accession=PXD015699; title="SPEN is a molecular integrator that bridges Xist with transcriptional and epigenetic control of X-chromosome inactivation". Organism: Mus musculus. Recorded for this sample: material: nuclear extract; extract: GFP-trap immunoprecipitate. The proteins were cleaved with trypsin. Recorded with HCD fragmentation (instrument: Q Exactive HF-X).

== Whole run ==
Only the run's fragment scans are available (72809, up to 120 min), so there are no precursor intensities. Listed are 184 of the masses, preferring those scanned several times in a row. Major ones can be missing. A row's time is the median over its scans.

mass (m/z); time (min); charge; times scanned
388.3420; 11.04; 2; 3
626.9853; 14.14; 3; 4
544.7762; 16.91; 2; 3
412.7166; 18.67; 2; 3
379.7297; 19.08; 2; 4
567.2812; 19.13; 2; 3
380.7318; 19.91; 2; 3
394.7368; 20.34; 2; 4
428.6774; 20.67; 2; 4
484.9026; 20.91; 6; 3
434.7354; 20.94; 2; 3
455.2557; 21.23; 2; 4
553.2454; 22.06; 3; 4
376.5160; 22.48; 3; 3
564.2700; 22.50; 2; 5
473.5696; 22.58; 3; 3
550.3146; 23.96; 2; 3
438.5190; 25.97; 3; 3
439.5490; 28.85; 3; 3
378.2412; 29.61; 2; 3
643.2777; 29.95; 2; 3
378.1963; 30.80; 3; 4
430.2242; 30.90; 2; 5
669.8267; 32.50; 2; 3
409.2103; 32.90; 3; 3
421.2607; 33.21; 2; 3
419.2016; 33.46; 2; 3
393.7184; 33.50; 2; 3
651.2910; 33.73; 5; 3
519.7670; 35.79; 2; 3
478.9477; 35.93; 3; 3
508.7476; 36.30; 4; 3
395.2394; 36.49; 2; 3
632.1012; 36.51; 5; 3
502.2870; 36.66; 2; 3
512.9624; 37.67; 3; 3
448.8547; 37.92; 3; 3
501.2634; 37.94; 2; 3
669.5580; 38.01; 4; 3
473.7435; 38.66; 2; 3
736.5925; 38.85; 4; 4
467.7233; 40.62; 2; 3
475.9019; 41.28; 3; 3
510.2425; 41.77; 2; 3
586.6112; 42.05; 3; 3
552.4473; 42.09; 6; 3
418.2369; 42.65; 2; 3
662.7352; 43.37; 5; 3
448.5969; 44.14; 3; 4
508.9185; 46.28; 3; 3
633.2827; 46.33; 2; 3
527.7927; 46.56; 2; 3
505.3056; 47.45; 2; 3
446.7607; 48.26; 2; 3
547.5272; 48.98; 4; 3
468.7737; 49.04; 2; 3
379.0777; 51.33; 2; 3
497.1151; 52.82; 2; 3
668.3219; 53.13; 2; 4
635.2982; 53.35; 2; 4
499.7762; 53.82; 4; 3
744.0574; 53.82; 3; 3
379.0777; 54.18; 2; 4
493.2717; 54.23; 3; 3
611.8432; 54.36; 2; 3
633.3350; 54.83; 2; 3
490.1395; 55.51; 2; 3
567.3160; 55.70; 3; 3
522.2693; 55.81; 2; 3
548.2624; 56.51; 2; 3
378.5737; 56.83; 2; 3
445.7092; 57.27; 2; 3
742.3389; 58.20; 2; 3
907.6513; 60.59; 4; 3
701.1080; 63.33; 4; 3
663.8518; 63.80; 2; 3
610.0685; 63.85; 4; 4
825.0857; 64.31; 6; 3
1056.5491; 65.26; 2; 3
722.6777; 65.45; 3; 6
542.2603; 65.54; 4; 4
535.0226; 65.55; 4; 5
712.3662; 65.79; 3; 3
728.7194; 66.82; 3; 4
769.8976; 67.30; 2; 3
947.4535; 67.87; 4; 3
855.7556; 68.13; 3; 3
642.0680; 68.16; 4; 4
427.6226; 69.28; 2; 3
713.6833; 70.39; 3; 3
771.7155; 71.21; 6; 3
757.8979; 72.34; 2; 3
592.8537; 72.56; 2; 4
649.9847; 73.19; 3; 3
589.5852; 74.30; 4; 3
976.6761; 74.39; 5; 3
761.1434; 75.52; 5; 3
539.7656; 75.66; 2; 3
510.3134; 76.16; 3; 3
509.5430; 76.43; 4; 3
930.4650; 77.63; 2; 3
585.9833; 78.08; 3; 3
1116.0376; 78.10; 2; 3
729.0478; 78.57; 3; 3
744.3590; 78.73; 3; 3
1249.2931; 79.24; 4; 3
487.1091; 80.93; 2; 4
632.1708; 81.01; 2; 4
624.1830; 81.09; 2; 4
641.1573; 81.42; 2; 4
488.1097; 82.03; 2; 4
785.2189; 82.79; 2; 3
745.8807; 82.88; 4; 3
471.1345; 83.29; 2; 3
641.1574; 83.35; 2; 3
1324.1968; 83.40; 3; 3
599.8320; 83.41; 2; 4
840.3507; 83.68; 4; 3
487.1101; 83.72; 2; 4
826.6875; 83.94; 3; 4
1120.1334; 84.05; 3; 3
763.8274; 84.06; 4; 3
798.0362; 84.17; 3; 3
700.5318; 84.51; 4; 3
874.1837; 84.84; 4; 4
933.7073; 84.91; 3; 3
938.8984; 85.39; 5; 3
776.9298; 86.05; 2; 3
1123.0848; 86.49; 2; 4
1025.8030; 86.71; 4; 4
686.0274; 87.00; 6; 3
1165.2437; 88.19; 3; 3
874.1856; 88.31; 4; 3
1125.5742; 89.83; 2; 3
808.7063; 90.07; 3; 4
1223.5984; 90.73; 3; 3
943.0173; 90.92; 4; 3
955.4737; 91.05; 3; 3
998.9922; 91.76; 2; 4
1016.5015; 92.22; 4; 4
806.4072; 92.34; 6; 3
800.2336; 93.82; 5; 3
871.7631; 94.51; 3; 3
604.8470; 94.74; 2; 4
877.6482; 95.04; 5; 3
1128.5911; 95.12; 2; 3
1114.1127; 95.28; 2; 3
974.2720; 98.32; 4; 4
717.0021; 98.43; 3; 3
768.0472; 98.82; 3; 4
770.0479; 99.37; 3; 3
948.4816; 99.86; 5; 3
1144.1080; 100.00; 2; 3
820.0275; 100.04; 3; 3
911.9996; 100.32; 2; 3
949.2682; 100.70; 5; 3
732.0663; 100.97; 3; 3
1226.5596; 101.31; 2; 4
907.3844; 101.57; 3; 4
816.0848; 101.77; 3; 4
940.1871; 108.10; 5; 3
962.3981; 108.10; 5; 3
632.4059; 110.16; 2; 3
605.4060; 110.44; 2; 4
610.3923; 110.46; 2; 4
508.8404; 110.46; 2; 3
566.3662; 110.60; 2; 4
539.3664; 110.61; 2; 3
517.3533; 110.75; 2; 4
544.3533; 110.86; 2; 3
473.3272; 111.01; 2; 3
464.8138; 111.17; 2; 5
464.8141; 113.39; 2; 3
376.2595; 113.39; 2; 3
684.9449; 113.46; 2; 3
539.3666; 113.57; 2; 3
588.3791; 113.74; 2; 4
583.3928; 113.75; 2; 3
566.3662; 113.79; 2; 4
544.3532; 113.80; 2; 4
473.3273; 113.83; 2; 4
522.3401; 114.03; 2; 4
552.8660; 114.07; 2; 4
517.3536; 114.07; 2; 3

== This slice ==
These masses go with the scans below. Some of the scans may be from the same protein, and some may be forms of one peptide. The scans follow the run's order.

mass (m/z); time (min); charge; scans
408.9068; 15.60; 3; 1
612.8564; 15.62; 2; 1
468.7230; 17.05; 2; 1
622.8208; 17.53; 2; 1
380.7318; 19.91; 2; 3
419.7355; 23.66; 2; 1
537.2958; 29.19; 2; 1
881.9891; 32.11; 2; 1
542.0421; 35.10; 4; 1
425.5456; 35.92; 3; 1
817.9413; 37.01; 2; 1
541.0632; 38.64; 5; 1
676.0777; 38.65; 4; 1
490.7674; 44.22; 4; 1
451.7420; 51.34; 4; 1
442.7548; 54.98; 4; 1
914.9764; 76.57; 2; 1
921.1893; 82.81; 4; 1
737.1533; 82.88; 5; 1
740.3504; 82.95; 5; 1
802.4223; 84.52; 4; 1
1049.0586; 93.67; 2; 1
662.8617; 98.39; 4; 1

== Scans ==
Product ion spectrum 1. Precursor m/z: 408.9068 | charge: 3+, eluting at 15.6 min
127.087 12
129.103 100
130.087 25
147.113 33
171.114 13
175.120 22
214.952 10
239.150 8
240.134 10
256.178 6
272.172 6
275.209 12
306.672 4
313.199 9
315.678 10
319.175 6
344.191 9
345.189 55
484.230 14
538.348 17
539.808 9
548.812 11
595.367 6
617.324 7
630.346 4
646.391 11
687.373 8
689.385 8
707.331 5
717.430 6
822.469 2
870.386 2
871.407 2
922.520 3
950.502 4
Identified fragments: 147.113 is y(1) +K | 275.209 is y(2) +K | 630.346 is y(5) +PEE | 315.678 is y(5)++ | 687.373 is y(6) +G | 344.191 is y(6)++ | 256.178 is b(2) +VR | 313.199 is b(3) +G | 538.348 is b(5) +PK | 595.367 is b(6) +G | 950.502 is b(9) +PEE | 539.808 is b(10)++ +K | 129.103 is y(1)-H2O | 130.087 is y(1)-NH3 | 306.672 is y(5)-H2O++ | 239.150 is b(2)-NH3 | 922.520 is a(9)
Ranked matches:
#1 VRGPKGPEEKK - 0.99
From: Heterogeneous nuclear ribonucleoprotein U (Hnrnpu, Q8VEK3)

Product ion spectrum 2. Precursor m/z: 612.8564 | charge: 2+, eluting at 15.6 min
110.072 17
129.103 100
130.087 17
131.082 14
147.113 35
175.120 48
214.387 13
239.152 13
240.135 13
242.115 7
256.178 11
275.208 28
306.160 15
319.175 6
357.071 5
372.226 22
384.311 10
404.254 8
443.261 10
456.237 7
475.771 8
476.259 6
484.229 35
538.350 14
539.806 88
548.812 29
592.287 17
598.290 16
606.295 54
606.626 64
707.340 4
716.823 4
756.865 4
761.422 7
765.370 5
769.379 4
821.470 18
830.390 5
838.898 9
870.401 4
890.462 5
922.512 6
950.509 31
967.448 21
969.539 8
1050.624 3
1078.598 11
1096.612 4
Same neutral mass as scan 1, in a different charge state and at about the same time. Shared peaks include scan 1's b(2), b(5), b(9), b(10)++, y(1) and y(2).
Identified fragments: 147.113 is y(1) +K | 275.208 is y(2) +K | 404.254 is y(3) +E | 969.539 is y(9) | 256.178 is b(2) +VR | 538.350 is b(5) +GPK | 821.470 is b(8) +GPE | 950.509 is b(9) +E | 1078.598 is b(10) +K | 539.806 is b(10)++ | 129.103 is y(1)-H2O | 130.087 is y(1)-NH3 | 239.152 is b(2)-NH3 | 922.512 is a(9)
Ranked matches:
#1 VRGPKGPEEKK - 0.99
From: Heterogeneous nuclear ribonucleoprotein U (Hnrnpu, Q8VEK3)

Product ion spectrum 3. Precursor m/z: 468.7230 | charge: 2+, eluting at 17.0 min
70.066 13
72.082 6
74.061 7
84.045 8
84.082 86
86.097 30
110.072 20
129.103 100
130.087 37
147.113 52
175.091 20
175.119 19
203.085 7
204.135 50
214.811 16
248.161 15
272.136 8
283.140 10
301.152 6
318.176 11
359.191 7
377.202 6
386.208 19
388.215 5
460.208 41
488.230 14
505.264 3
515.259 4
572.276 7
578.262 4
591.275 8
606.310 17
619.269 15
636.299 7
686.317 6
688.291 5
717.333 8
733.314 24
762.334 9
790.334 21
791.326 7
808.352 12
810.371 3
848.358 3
Identified fragments: 147.113 is y(1) +K | 204.135 is y(2) +G | 318.176 is y(3) +N | 578.262 is y(5) +EM | 203.085 is b(2) +AM | 359.191 is b(3) +R | 488.230 is b(4) +E | 619.269 is b(5) +M | 733.314 is b(6) +N | 790.334 is b(7) +G | 129.103 is y(1)-H2O | 130.087 is y(1)-NH3 | 301.152 is y(3)-NH3 | 717.333 is y(6)-NH3 | 175.091 is a(2) | 591.275 is a(5) | 460.208 is precursor-NH3++ | 84.045 is imm(E-H2O) | 84.082 is imm(K-NH3)
Ranked matches:
#1 AMREMNGK - 0.99
From: RNA-binding protein 42 (Rbm42, Q91V81)

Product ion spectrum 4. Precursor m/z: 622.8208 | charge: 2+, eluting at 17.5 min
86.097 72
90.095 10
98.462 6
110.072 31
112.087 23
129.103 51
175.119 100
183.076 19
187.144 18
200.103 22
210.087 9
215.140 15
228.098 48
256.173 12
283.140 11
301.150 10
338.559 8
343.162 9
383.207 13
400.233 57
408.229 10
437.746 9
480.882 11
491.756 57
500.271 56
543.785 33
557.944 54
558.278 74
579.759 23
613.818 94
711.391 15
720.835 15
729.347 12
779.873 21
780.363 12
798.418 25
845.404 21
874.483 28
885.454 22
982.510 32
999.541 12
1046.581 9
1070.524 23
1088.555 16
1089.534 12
Identified fragments: 175.119 is y(1) +R | 400.233 is y(3) +PQ | 408.229 is y(7)++ | 999.541 is y(9) +PS | 500.271 is y(9)++ | 543.785 is y(10)++ +S | 343.162 is b(4) | 1070.524 is b(11) | 383.207 is y(3)-NH3 | 711.391 is y(6)-NH3 | 798.418 is y(7)-NH3 | 885.454 is y(8)-NH3 | 982.510 is y(9)-NH3 | 491.756 is y(9)-NH3++ | 228.098 is b(3)-H2O | 613.818 is precursor-H2O++ | 112.087 is imm(R-NH3)
Ranked matches:
#1 GTSPSSATRPQR - 0.99
From: Nuclear pore complex protein Nup93 (Nup93, Q8BJ71)

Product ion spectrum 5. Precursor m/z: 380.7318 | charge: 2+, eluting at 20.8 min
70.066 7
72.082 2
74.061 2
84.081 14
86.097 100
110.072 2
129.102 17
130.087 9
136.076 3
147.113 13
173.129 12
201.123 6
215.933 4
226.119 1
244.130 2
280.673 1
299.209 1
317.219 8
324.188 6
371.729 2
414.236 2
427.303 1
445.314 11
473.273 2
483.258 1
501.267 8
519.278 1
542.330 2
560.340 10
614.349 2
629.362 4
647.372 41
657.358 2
Identified fragments: 147.113 is y(1) +K | 317.219 is y(3) +GL | 445.314 is y(4) +K | 560.340 is y(5) +D | 280.673 is y(5)++ | 647.372 is y(6) +S | 324.188 is y(6)++ | 201.123 is b(2) +LS | 501.267 is b(5) +DKG | 614.349 is b(6) +L | 129.102 is y(1)-H2O | 130.087 is y(1)-NH3 | 299.209 is y(3)-H2O | 427.303 is y(4)-H2O | 542.330 is y(5)-H2O | 629.362 is y(6)-H2O | 483.258 is b(5)-H2O | 173.129 is a(2) | 473.273 is a(5) | 371.729 is precursor-H2O++ | 244.130 is int DK | 414.236 is int DKGL | 84.081 is imm(K-NH3) | 86.097 is imm(L/I)
Ranked matches:
#1 LSDKGLK - 0.99
From: Heterogeneous nuclear ribonucleoprotein U (Hnrnpu, Q8VEK3)

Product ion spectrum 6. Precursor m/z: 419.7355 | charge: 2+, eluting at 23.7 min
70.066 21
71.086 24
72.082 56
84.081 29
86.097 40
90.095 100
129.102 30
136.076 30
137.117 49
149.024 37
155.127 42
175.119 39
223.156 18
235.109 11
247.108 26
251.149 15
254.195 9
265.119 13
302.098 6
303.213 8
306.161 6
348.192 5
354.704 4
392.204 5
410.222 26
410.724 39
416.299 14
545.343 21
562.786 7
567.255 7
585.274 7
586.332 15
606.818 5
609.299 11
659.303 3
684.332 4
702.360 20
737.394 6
Identified fragments: 155.127 is y(1) +K(+8.01) | 254.195 is y(2) +V | 702.360 is y(6) | 585.274 is b(5) | 684.332 is b(6) +V | 137.117 is y(1)-H2O | 567.255 is b(5)-H2O | 410.724 is precursor-H2O++ | 302.098 is int GED | 72.082 is imm(V)
Ranked matches:
#1 K(+8.01)GEDFVK(+8.01) - 0.35
From: Malate dehydrogenase, mitochondrial (Mdh2, P08249), if the peptide is right

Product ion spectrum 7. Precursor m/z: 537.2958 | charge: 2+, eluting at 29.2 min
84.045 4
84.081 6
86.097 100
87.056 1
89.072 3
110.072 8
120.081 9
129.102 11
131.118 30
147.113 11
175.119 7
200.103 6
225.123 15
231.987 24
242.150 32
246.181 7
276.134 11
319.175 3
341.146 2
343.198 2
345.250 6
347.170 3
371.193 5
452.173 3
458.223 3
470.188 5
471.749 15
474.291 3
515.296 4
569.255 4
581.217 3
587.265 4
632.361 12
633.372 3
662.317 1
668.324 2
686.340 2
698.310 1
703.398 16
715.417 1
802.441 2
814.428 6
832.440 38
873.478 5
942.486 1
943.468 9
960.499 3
Identified fragments: 147.113 is y(1) +K | 246.181 is y(2) +V | 345.250 is y(3) +V | 474.291 is y(4) +E | 632.361 is y(6) +GT | 703.398 is y(7) +A | 832.440 is y(8) +E | 960.499 is y(9) +Q | 242.150 is b(2) +IQ | 371.193 is b(3) +E | 129.102 is y(1)-H2O | 814.428 is y(8)-H2O | 942.486 is y(9)-H2O | 943.468 is y(9)-NH3 | 471.749 is y(9)-H2O++ | 225.123 is b(2)-NH3 | 343.198 is a(3) | 84.045 is imm(E-H2O) | 84.081 is imm(K-NH3) | 86.097 is imm(L/I)
Ranked matches:
#1 IQEAGTEVVK - 0.99
From: Malate dehydrogenase, mitochondrial (Mdh2, P08249)

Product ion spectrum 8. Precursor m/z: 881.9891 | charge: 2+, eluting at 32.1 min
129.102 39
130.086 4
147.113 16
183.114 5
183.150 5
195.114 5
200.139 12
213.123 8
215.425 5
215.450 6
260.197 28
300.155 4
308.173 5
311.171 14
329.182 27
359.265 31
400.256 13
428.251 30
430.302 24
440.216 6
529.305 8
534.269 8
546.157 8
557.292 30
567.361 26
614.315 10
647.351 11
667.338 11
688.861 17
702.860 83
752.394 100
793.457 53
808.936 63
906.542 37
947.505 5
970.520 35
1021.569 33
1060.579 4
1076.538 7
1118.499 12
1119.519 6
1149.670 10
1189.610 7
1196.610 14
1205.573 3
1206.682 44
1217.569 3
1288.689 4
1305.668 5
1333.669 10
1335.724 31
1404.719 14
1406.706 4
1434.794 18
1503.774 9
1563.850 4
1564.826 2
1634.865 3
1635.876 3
Identified fragments: 147.113 is y(1) +K | 260.197 is y(2) +L | 359.265 is y(3) +V | 430.302 is y(4) +A | 567.361 is y(5) +H | 793.457 is y(7) +PE | 906.542 is y(8) +L | 1021.569 is y(9) +D | 1149.670 is y(10) +K | 1206.682 is y(11) +G | 1335.724 is y(12) +E | 1434.794 is y(13) +V | 1563.850 is y(14) +E | 1634.865 is y(15) +A | 200.139 is b(2) +KA | 329.182 is b(3) +E | 428.251 is b(4) +V | 557.292 is b(5) +E | 614.315 is b(6) +G | 970.520 is b(9) +KDL | 1196.610 is b(11) +PE | 1333.669 is b(12) +H | 667.338 is b(12)++ | 1404.719 is b(13) +A | 702.860 is b(13)++ | 1503.774 is b(14) +V | 752.394 is b(14)++ | 808.936 is b(15)++ +L | 129.102 is y(1)-H2O | 130.086 is y(1)-NH3 | 183.114 is b(2)-NH3 | 311.171 is b(3)-H2O | 400.256 is a(4) | 300.155 is int AEV | 308.173 is int HAV | 534.269 is int PEHAV | 647.351 is int PEHAVL | 1635.876 is y(15) isotope
Ranked matches:
#1 KAEVEGKDLPEHAVLK - 0.99
From: Heterogeneous nuclear ribonucleoprotein U (Hnrnpu, Q8VEK3)

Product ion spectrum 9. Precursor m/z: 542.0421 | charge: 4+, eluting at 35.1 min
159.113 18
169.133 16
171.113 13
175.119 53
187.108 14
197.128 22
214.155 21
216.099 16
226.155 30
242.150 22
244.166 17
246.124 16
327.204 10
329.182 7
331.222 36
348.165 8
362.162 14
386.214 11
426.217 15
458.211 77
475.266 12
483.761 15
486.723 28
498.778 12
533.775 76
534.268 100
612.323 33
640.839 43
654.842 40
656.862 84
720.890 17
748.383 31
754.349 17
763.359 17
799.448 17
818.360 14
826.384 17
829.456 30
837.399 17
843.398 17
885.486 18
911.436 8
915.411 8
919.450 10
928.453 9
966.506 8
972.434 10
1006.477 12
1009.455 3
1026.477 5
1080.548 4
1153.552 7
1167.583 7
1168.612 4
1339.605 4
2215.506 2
Identified fragments: 829.456 is y(7) | 966.506 is y(8) +H | 483.761 is y(8)++ | 1080.548 is y(9) +N | 1167.583 is y(10) +S | 640.839 is y(11)++ +I | 748.383 is y(13)++ +SQ | 226.155 is b(2) +KP | 327.204 is b(3) +T | 885.486 is b(8)
Ranked matches:
#1 KPTPVFSQISNHSEVPNRK - 0.90
From: S100P-binding protein (S100pbp, Q9D5K4)

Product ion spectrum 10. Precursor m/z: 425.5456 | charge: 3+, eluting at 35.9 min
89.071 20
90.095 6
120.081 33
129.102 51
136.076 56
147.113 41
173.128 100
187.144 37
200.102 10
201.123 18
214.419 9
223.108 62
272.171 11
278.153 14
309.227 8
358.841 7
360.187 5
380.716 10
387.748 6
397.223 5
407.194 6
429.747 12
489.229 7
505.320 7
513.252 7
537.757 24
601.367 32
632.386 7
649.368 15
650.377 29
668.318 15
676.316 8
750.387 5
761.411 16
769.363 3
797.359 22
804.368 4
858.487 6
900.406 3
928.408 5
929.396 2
Identified fragments: 147.113 is y(1) +K | 278.153 is y(2) +M | 407.194 is y(3) +E | 489.229 is y(8)++ | 537.757 is y(9)++ +P | 358.841 is y(9)+++ | 201.123 is b(2) +SI | 129.102 is y(1)-H2O | 173.128 is a(2) | 668.318 is int PMRPAD
Ranked matches:
#1 SIPMRPADEMK - 0.99
From: Bromodomain-containing protein 9 (Brd9, Q3UQU0)

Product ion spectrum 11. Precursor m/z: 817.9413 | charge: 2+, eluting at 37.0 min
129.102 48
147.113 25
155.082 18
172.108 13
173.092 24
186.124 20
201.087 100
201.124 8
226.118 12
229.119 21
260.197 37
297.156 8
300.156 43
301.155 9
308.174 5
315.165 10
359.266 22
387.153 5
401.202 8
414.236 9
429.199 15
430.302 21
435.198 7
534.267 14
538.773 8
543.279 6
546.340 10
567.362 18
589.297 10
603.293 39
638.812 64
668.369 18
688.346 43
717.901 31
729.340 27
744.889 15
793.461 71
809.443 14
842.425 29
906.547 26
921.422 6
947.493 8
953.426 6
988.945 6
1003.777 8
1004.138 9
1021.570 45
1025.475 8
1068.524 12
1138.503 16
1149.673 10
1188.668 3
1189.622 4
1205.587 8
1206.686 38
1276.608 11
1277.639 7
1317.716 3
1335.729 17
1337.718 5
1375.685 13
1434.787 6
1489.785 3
Relative to scan 8, this peptide measures about 128.10 Da lighter. Shared peaks include that scan's y(5), y(7), y(8), y(9), y(10), y(11), y(12) and y(13). Moved by the same mass: scan 8's b(3) to 201.087 (b(2) here), b(4) to 300.156 (b(3) here), b(5) to 429.199 (b(4) here), b(9) to 842.425 (b(8) here), b(11) to 1068.524 (b(10) here).
Identified fragments: 147.113 is y(1) +K | 260.197 is y(2) +L | 359.266 is y(3) +V | 430.302 is y(4) +A | 567.362 is y(5) +H | 793.461 is y(7) +PE | 906.547 is y(8) +L | 1021.570 is y(9) +D | 1149.673 is y(10) +K | 1206.686 is y(11) +G | 1335.729 is y(12) +E | 668.369 is y(12)++ | 1434.787 is y(13) +V | 717.901 is y(13)++ | 201.087 is b(2) +AE | 300.156 is b(3) +V | 429.199 is b(4) +E | 729.340 is b(7) +GKD | 842.425 is b(8) +L | 1068.524 is b(10) +PE | 1205.587 is b(11) +H | 603.293 is b(11)++ | 1276.608 is b(12) +A | 638.812 is b(12)++ | 1375.685 is b(13) +V | 688.346 is b(13)++ | 744.889 is b(14)++ +L | 129.102 is y(1)-H2O | 1188.668 is y(11)-H2O | 1317.716 is y(12)-H2O | 173.092 is a(2) | 401.202 is a(4) | 186.124 is int GK | 201.124 is int EV-CO | 229.119 is int EV | 297.156 is int EGK-H2O | 308.174 is int HAV | 315.165 is int EGK | 414.236 is int VEGK | 435.198 is int PEHA | 534.267 is int PEHAV
Ranked matches:
#1 AEVEGKDLPEHAVLK - 0.99
From: Heterogeneous nuclear ribonucleoprotein U (Hnrnpu, Q8VEK3)

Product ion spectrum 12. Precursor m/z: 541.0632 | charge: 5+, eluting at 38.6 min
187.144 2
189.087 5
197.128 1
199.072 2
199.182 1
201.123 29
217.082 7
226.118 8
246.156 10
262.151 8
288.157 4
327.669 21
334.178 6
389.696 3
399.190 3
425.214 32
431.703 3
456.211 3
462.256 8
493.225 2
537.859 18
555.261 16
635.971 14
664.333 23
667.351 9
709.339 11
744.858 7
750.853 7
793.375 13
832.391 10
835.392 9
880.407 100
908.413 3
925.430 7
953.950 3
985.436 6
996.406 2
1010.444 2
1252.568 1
Identified fragments: 262.151 is y(2) +SR | 425.214 is y(3) +Y | 667.351 is y(5) +NK | 334.178 is y(5)++ | 925.430 is y(7) +EE | 327.669 is b(5)++ | 750.853 is b(12)++ | 832.391 is b(13)++ +Y | 555.261 is b(13)+++ | 635.971 is b(15)+++ +IE | 389.696 is y(6)-H2O++ | 908.413 is y(7)-NH3
Ranked matches:
#1 RPREDHGRGYFEYIEENKYSR - 0.90
From: Heterogeneous nuclear ribonucleoprotein U (Hnrnpu, Q8VEK3)

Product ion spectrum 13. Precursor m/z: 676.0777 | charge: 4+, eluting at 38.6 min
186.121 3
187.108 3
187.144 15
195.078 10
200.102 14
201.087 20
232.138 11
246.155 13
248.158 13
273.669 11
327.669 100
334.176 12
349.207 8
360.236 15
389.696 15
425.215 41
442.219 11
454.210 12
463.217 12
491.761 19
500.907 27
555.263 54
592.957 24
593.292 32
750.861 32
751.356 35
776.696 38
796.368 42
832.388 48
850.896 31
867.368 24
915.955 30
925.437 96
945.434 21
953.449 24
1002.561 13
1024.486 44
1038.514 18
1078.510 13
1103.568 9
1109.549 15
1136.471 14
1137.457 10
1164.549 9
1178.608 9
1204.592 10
The same neutral mass as scan 12, at another charge and at about the same time. Shared peaks include scan 12's b(5)++, b(12)++, b(13)++, b(13)+++, y(3), y(5)++ and y(7).
Identified fragments: 425.215 is y(3) +YSR | 334.176 is y(5)++ +NK | 925.437 is y(7) +EE | 463.217 is y(7)++ | 1038.514 is y(8) +I | 1024.486 is y(16)++ | 327.669 is b(5)++ | 750.861 is b(12)++ | 500.907 is b(12)+++ | 832.388 is b(13)++ +Y | 555.263 is b(13)+++ | 592.957 is b(14)+++ +I | 953.449 is b(15)++ +E | 389.696 is y(6)-H2O++ | 454.210 is y(7)-H2O++ | 593.292 is b(14)+++ isotope | 751.356 is b(12)++ isotope
Ranked matches:
#1 RPREDHGRGYFEYIEENKYSR - 0.90
From: Heterogeneous nuclear ribonucleoprotein U (Hnrnpu, Q8VEK3)

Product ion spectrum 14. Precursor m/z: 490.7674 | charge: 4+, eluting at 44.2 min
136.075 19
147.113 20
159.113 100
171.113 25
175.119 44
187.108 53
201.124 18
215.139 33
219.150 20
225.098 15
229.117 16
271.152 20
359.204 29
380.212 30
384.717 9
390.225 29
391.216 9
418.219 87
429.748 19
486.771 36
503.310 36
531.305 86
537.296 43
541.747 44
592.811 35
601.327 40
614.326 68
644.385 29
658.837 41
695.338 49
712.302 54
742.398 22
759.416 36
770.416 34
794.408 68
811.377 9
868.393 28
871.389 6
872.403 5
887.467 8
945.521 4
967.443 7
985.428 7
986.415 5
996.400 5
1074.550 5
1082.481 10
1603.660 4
Identified fragments: 175.119 is y(1) +R | 201.124 is y(5)+++ | 429.748 is y(8)++ +VSA | 486.771 is y(9)++ +N | 537.296 is y(10)++ +T | 658.837 is y(12)++ +DQ | 271.152 is b(2) +RN | 418.219 is b(3) +F | 531.305 is b(4) +I | 644.385 is b(5) +L | 759.416 is b(6) +D | 380.212 is b(6)++ | 887.467 is b(7) +Q | 601.327 is b(10)++ +TNV | 592.811 is b(10)-NH3++ | 390.225 is a(3) | 503.310 is a(4) | 159.113 is int VS-CO | 187.108 is int VS | 229.117 is int LD
Ranked matches:
#1 RNFILDQTNVSAAAQRR - 0.99
From: Heterogeneous nuclear ribonucleoprotein U (Hnrnpu, Q8VEK3)

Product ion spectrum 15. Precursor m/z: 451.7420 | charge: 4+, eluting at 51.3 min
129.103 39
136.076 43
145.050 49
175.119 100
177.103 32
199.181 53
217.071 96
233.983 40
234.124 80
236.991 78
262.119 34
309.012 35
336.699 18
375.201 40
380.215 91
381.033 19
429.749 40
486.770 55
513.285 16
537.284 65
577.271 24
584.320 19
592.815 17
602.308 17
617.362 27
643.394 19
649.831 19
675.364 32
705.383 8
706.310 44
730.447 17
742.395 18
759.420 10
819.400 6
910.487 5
Relative to scan 14, the neutral mass is about 156.10 Da lighter. Shared peaks include scan 14's y(1), y(8)++ and y(9)++. Moved by the same mass: scan 14's b(3) to 262.119 (b(2) here), b(4) to 375.201 (b(3) here).
Identified fragments: 175.119 is y(1) +R | 336.699 is y(6)++ | 759.420 is y(7) +S | 380.215 is y(7)++ | 429.749 is y(8)++ +V | 486.770 is y(9)++ +N | 262.119 is b(2) +NF | 375.201 is b(3) +I | 513.285 is y(4)-NH3 | 742.395 is y(7)-NH3 | 592.815 is y(11)-NH3++ | 649.831 is y(12)-H2O++ | 234.124 is a(2)
Ranked matches:
#1 NFILDQTNVSAAAQRR - 0.99
From: Heterogeneous nuclear ribonucleoprotein U (Hnrnpu, Q8VEK3)

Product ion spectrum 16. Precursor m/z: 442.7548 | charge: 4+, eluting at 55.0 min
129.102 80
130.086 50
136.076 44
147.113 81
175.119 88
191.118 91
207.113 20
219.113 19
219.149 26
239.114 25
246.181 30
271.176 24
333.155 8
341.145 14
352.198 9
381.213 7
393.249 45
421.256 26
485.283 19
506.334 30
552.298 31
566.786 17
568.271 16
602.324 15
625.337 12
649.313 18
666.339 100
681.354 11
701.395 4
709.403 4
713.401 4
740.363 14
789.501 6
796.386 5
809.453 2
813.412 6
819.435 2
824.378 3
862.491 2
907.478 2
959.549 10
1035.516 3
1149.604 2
Identified fragments: 147.113 is y(1) +K | 246.181 is y(2) +V | 393.249 is y(3) +F | 506.334 is y(4) +L | 959.549 is y(8) | 352.198 is b(3) +LTH | 568.271 is b(5) +TD | 681.354 is b(6) +L | 809.453 is b(7) +K | 129.102 is y(1)-H2O | 130.086 is y(1)-NH3 | 566.786 is b(10)-NH3++ | 341.145 is int PEN
Ranked matches:
#1 LTHTDLKPENILFVK - 0.99
From: Dual specificity protein kinase CLK1 (Clk1, P22518) (or a close relative)

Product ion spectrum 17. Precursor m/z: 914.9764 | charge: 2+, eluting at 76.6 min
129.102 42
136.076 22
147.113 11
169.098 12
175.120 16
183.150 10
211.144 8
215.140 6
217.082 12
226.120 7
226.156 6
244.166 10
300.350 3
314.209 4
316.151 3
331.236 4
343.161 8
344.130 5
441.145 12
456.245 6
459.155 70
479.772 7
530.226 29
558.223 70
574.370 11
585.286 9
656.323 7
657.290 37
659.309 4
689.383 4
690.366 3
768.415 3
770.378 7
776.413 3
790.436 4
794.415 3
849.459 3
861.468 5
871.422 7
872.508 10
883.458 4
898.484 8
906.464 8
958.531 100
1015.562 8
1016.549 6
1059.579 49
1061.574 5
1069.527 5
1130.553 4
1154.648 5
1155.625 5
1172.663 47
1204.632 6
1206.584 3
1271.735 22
Identified fragments: 175.120 is y(1) +R | 574.370 is y(5) | 689.383 is y(6) +D | 790.436 is y(7) +T | 861.468 is y(8) +A | 958.531 is y(9) +P | 479.772 is y(9)++ | 1059.579 is y(10) +T | 1172.663 is y(11) +L | 1271.735 is y(12) +V | 344.130 is b(3) +(-17.03)-QMT | 459.155 is b(4) +D | 558.223 is b(5) +V | 657.290 is b(6) +V | 770.378 is b(7) +L | 871.422 is b(8) +T | 1154.648 is y(11)-H2O | 1155.625 is y(11)-NH3 | 441.145 is b(4)-H2O | 530.226 is a(5) | 906.464 is precursor-NH3++ | 169.098 is int PA | 215.140 is int LT | 217.082 is int TD | 314.209 is int VLT | 316.151 is int TDV
Ranked matches:
#1 (-17.03)-QMTDVVLTPATDALKSR - 0.99
From: Nuclear pore complex protein Nup93 (Nup93, Q8BJ71)

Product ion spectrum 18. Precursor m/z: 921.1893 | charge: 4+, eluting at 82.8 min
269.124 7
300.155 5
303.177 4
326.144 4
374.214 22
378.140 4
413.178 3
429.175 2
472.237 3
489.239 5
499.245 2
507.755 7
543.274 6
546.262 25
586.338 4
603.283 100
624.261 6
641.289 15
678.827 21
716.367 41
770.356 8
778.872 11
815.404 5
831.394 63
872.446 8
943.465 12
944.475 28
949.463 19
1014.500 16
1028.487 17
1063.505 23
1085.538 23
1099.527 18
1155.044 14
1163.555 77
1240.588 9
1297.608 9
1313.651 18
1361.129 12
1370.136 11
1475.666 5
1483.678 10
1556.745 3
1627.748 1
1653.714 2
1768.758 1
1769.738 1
Identified fragments: 303.177 is y(3) +AGR | 374.214 is y(4) +A | 489.239 is y(5) +D | 546.262 is y(6) +G | 603.283 is y(7) +G | 716.367 is y(8) +L | 831.394 is y(9) +D | 944.475 is y(10) +L | 678.827 is y(15)++ | 1063.505 is y(23)++ | 1370.136 is y(29)++ | 300.155 is b(3) +ADL | 815.404 is b(7) | 943.465 is b(8) +Q | 472.237 is b(8)++ | 1014.500 is b(9) +A | 507.755 is b(9)++ | 1085.538 is b(10) +A | 543.274 is b(10)++ | 1313.651 is b(12) +LD | 1556.745 is b(14) +NE | 778.872 is b(14)++ | 949.463 is b(18)++ | 1163.555 is b(22)++ | 1240.588 is b(24)++ +PG | 1297.608 is b(25)++ +N | 1483.678 is b(29)++ | 499.245 is b(9)-NH3++ | 770.356 is b(14)-NH3++ | 1155.044 is b(22)-NH3++ | 1361.129 is b(27)-NH3++ | 269.124 is int PGN | 326.144 is int PGNG | 413.178 is int PGNGS
Ranked matches:
#1 ADLMDRLQAALDNEAGGRPAMEPGNGSLDLGGDAAGR - 0.99
From: Heterogeneous nuclear ribonucleoprotein U (Hnrnpu, Q8VEK3)

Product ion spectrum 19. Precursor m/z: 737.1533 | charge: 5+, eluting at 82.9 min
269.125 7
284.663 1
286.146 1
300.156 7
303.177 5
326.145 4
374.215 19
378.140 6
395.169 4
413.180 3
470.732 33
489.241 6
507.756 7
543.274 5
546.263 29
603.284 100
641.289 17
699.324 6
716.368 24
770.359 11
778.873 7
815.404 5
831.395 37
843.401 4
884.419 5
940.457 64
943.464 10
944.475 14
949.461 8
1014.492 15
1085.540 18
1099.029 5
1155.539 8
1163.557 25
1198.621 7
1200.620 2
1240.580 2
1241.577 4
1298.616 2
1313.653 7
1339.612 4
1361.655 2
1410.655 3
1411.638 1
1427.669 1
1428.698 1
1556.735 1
The same neutral mass as scan 18, in a different charge state and at about the same time. Shared peaks include scan 18's y(3), y(4), y(5), y(6), y(7), y(8), y(9) and y(10).
Identified fragments: 303.177 is y(3) +AGR | 374.215 is y(4) +A | 489.241 is y(5) +D | 546.263 is y(6) +G | 603.284 is y(7) +G | 716.368 is y(8) +L | 831.395 is y(9) +D | 944.475 is y(10) +L | 300.156 is b(3) +ADL | 815.404 is b(7) | 943.464 is b(8) +Q | 507.756 is b(9)++ +A | 1085.540 is b(10) +A | 543.274 is b(10)++ | 1198.621 is b(11) +L | 1313.653 is b(12) +D | 1556.735 is b(14) +NE | 778.873 is b(14)++ | 949.461 is b(18)++ | 1099.029 is b(21)++ +PAM | 1163.557 is b(22)++ +E | 1240.580 is b(24)++ +PG | 884.419 is b(26)+++ +NG | 1241.577 is y(14)-H2O | 1339.612 is y(15)-NH3 | 770.359 is b(14)-NH3++ | 940.457 is b(18)-H2O++ | 269.125 is int PGN | 326.145 is int PGNG | 413.180 is int PGNGS
Ranked matches:
#1 ADLMDRLQAALDNEAGGRPAMEPGNGSLDLGGDAAGR - 0.99
From: Heterogeneous nuclear ribonucleoprotein U (Hnrnpu, Q8VEK3)

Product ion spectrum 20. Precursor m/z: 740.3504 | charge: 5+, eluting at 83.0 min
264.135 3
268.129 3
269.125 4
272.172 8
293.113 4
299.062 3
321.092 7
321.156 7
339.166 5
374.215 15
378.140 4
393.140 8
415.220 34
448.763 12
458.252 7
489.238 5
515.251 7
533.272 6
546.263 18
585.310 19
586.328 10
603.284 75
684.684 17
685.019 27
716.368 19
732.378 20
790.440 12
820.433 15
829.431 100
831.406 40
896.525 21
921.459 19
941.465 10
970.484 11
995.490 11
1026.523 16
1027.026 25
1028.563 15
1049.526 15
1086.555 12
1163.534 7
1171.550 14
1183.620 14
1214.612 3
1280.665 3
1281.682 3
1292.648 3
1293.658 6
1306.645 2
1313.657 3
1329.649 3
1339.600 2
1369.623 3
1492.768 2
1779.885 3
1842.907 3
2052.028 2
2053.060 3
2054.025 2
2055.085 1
Against scan 19, this peptide measures about 15.99 Da heavier. The peaks in common include that scan's y(4), y(5), y(6), y(7) and y(8). Moved by the same mass, divided by the ion's charge: scan 19's b(7) to 831.406, b(11) to 1214.612, b(12) to 1329.649, b(22)++ to 1171.550.
Identified fragments: 374.215 is y(4) | 489.238 is y(5) +D | 546.263 is y(6) +G | 603.284 is y(7) +G | 716.368 is y(8) +L | 831.406 is b(7) | 1214.612 is b(11) | 1329.649 is b(12) +D | 1171.550 is b(22)++ | 269.125 is int PGN
Ranked matches:
#1 ADLM(+15.99)DRLQAALDNEAGGRPAMEPGNGSLDLGGDAAGR - 0.75
#2 ADLMDRLQAALDNEAGGRPAM(+15.99)EPGNGSLDLGGDAAGR - 0.15
From: Heterogeneous nuclear ribonucleoprotein U (Hnrnpu, Q8VEK3)
Probable co-eluting peptide: AVPIPPHPIYIPPSMMEHTLPPPPSGLPFNAQPR/5 at m/z 739.99, with 272.172 is y(2) | 585.310 is y(5) | 732.378 is y(6) | 829.431 is y(7) | 1183.620 is y(11)

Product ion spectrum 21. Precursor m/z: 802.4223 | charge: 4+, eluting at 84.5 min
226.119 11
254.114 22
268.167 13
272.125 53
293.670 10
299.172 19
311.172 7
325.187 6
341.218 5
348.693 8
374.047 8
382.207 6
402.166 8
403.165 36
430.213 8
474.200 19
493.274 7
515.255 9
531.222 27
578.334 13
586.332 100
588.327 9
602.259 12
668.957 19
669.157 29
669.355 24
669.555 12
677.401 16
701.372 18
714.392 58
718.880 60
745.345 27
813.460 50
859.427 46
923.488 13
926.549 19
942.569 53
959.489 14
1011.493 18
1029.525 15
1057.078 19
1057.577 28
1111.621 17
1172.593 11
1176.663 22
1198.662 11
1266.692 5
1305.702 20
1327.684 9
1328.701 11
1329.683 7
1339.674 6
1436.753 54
Identified fragments: 859.427 is y(8) | 430.213 is y(8)++ | 1029.525 is y(10) +GI | 1339.674 is y(14) | 1436.753 is y(15) +P | 718.880 is y(15)++ | 923.488 is y(20)++ | 1057.078 is y(23)++ +PVA | 272.125 is b(3) +(+42.01)-ASA | 403.165 is b(4) +M | 474.200 is b(5) +A | 531.222 is b(6) +G | 602.259 is b(7) +A | 745.345 is y(7)-NH3 | 254.114 is b(3)-H2O | 226.119 is int AGP | 268.167 is int PGL | 311.172 is int GGPV | 325.187 is int PVAG | 382.207 is int PVAGG | 1057.577 is y(23)++ isotope
Ranked matches:
#1 (+42.01)-ASAMAGAGPAPGLPVAGGPVVPGPGVGIPGKSGEER - 0.90
From: RNA-binding protein 42 (Rbm42, Q91V81)

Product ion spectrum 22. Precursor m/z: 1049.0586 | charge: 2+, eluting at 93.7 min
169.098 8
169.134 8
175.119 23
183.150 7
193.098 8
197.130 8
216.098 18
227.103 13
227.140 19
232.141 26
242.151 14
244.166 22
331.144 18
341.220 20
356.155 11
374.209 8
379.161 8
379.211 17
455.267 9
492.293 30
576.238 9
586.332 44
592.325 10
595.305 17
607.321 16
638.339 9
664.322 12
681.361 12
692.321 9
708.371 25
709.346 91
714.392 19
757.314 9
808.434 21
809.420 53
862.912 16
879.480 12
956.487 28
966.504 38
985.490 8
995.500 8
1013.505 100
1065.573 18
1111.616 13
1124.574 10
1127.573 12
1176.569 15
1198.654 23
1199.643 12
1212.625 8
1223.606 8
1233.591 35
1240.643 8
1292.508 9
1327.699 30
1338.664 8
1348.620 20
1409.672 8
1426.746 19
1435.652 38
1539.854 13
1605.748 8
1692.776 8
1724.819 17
Identified fragments: none
Ranked matches: not identified

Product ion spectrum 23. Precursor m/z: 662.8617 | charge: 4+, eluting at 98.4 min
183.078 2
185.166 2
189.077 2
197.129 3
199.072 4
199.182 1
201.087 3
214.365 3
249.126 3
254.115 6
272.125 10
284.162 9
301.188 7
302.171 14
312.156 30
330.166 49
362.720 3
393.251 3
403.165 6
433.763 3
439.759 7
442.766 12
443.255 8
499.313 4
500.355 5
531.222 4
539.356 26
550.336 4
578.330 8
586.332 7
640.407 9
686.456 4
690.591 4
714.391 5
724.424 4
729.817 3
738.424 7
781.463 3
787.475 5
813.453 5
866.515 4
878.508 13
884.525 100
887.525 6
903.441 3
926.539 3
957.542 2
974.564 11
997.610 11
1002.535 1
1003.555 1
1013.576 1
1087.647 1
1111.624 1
Relative to scan 21, this peptide measures about 558.24 Da lighter. The peaks in common include scan 21's b(3), b(4) and b(6). Moved by the same mass, divided by the ion's charge: that scan's y(8) to 301.188 (y(3) here), y(15) to 878.508 (y(10) here), y(15)++ to 439.759 (y(10)++ here).
Identified fragments: 301.188 is y(3) +PGK | 362.720 is y(8)++ | 781.463 is y(9) +G | 878.508 is y(10) +P | 439.759 is y(10)++ | 201.087 is b(2) +(+42.01)-AS | 272.125 is b(3) +A | 403.165 is b(4) +M | 531.222 is b(6) +AG | 284.162 is y(3)-NH3 | 183.078 is b(2)-H2O | 254.115 is b(3)-H2O
Ranked matches:
#1 (+42.01)-ASAMAGAGPAPGLPVAGGPVVPGPGVGIPGK - 0.90
From: RNA-binding protein 42 (Rbm42, Q91V81)

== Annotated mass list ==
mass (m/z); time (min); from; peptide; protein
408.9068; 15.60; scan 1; VRGPKGPEEKK; Hnrnpu
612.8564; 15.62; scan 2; VRGPKGPEEKK; Hnrnpu
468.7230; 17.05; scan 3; AMREMNGK; Rbm42
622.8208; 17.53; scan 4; GTSPSSATRPQR; Nup93
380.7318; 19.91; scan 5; LSDKGLK; Hnrnpu
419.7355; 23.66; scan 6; K(+8.01)GEDFVK(+8.01) (only a guess); Mdh2, if the peptide is right
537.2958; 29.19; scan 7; IQEAGTEVVK; Mdh2
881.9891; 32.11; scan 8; KAEVEGKDLPEHAVLK; Hnrnpu
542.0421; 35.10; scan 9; KPTPVFSQISNHSEVPNRK; S100pbp
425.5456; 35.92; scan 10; SIPMRPADEMK; Brd9
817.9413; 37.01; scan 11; AEVEGKDLPEHAVLK; Hnrnpu
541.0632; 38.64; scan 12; RPREDHGRGYFEYIEENKYSR; Hnrnpu
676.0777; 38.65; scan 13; RPREDHGRGYFEYIEENKYSR; Hnrnpu
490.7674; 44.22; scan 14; RNFILDQTNVSAAAQRR; Hnrnpu
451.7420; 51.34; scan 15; NFILDQTNVSAAAQRR; Hnrnpu
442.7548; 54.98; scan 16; LTHTDLKPENILFVK; Clk1 (or a close relative)
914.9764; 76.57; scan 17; (-17.03)-QMTDVVLTPATDALKSR; Nup93
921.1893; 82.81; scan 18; ADLMDRLQAALDNEAGGRPAMEPGNGSLDLGGDAAGR; Hnrnpu
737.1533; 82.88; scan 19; ADLMDRLQAALDNEAGGRPAMEPGNGSLDLGGDAAGR; Hnrnpu
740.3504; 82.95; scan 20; ADLM(+15.99)DRLQAALDNEAGGRPAMEPGNGSLDLGGDAAGR (site uncertain); Hnrnpu
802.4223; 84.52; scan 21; (+42.01)-ASAMAGAGPAPGLPVAGGPVVPGPGVGIPGKSGEER; Rbm42
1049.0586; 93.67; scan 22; unassigned; -
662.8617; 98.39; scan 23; (+42.01)-ASAMAGAGPAPGLPVAGGPVVPGPGVGIPGK; Rbm42

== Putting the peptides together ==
- Scans 1, 2, 5, 8, 11, 12, 13, 14, 15, 18, 19 and 20: 8 peptides of Heterogeneous nuclear ribonucleoprotein U (Hnrnpu, Q8VEK3). These scans cover residues 25-68, 224-244, 461-471, 551-567 and 596-611 of its 800 residues.
- Scans 3, 21 and 23: 3 peptides of RNA-binding protein 42 (Rbm42, Q91V81). These scans cover residues 2-37 and 436-443 of its 478 residues.
- Scans 4 and 17: 2 peptides of Nuclear pore complex protein Nup93 (Nup93, Q8BJ71). These scans cover residues 229-245 and 765-776 of its 819 residues.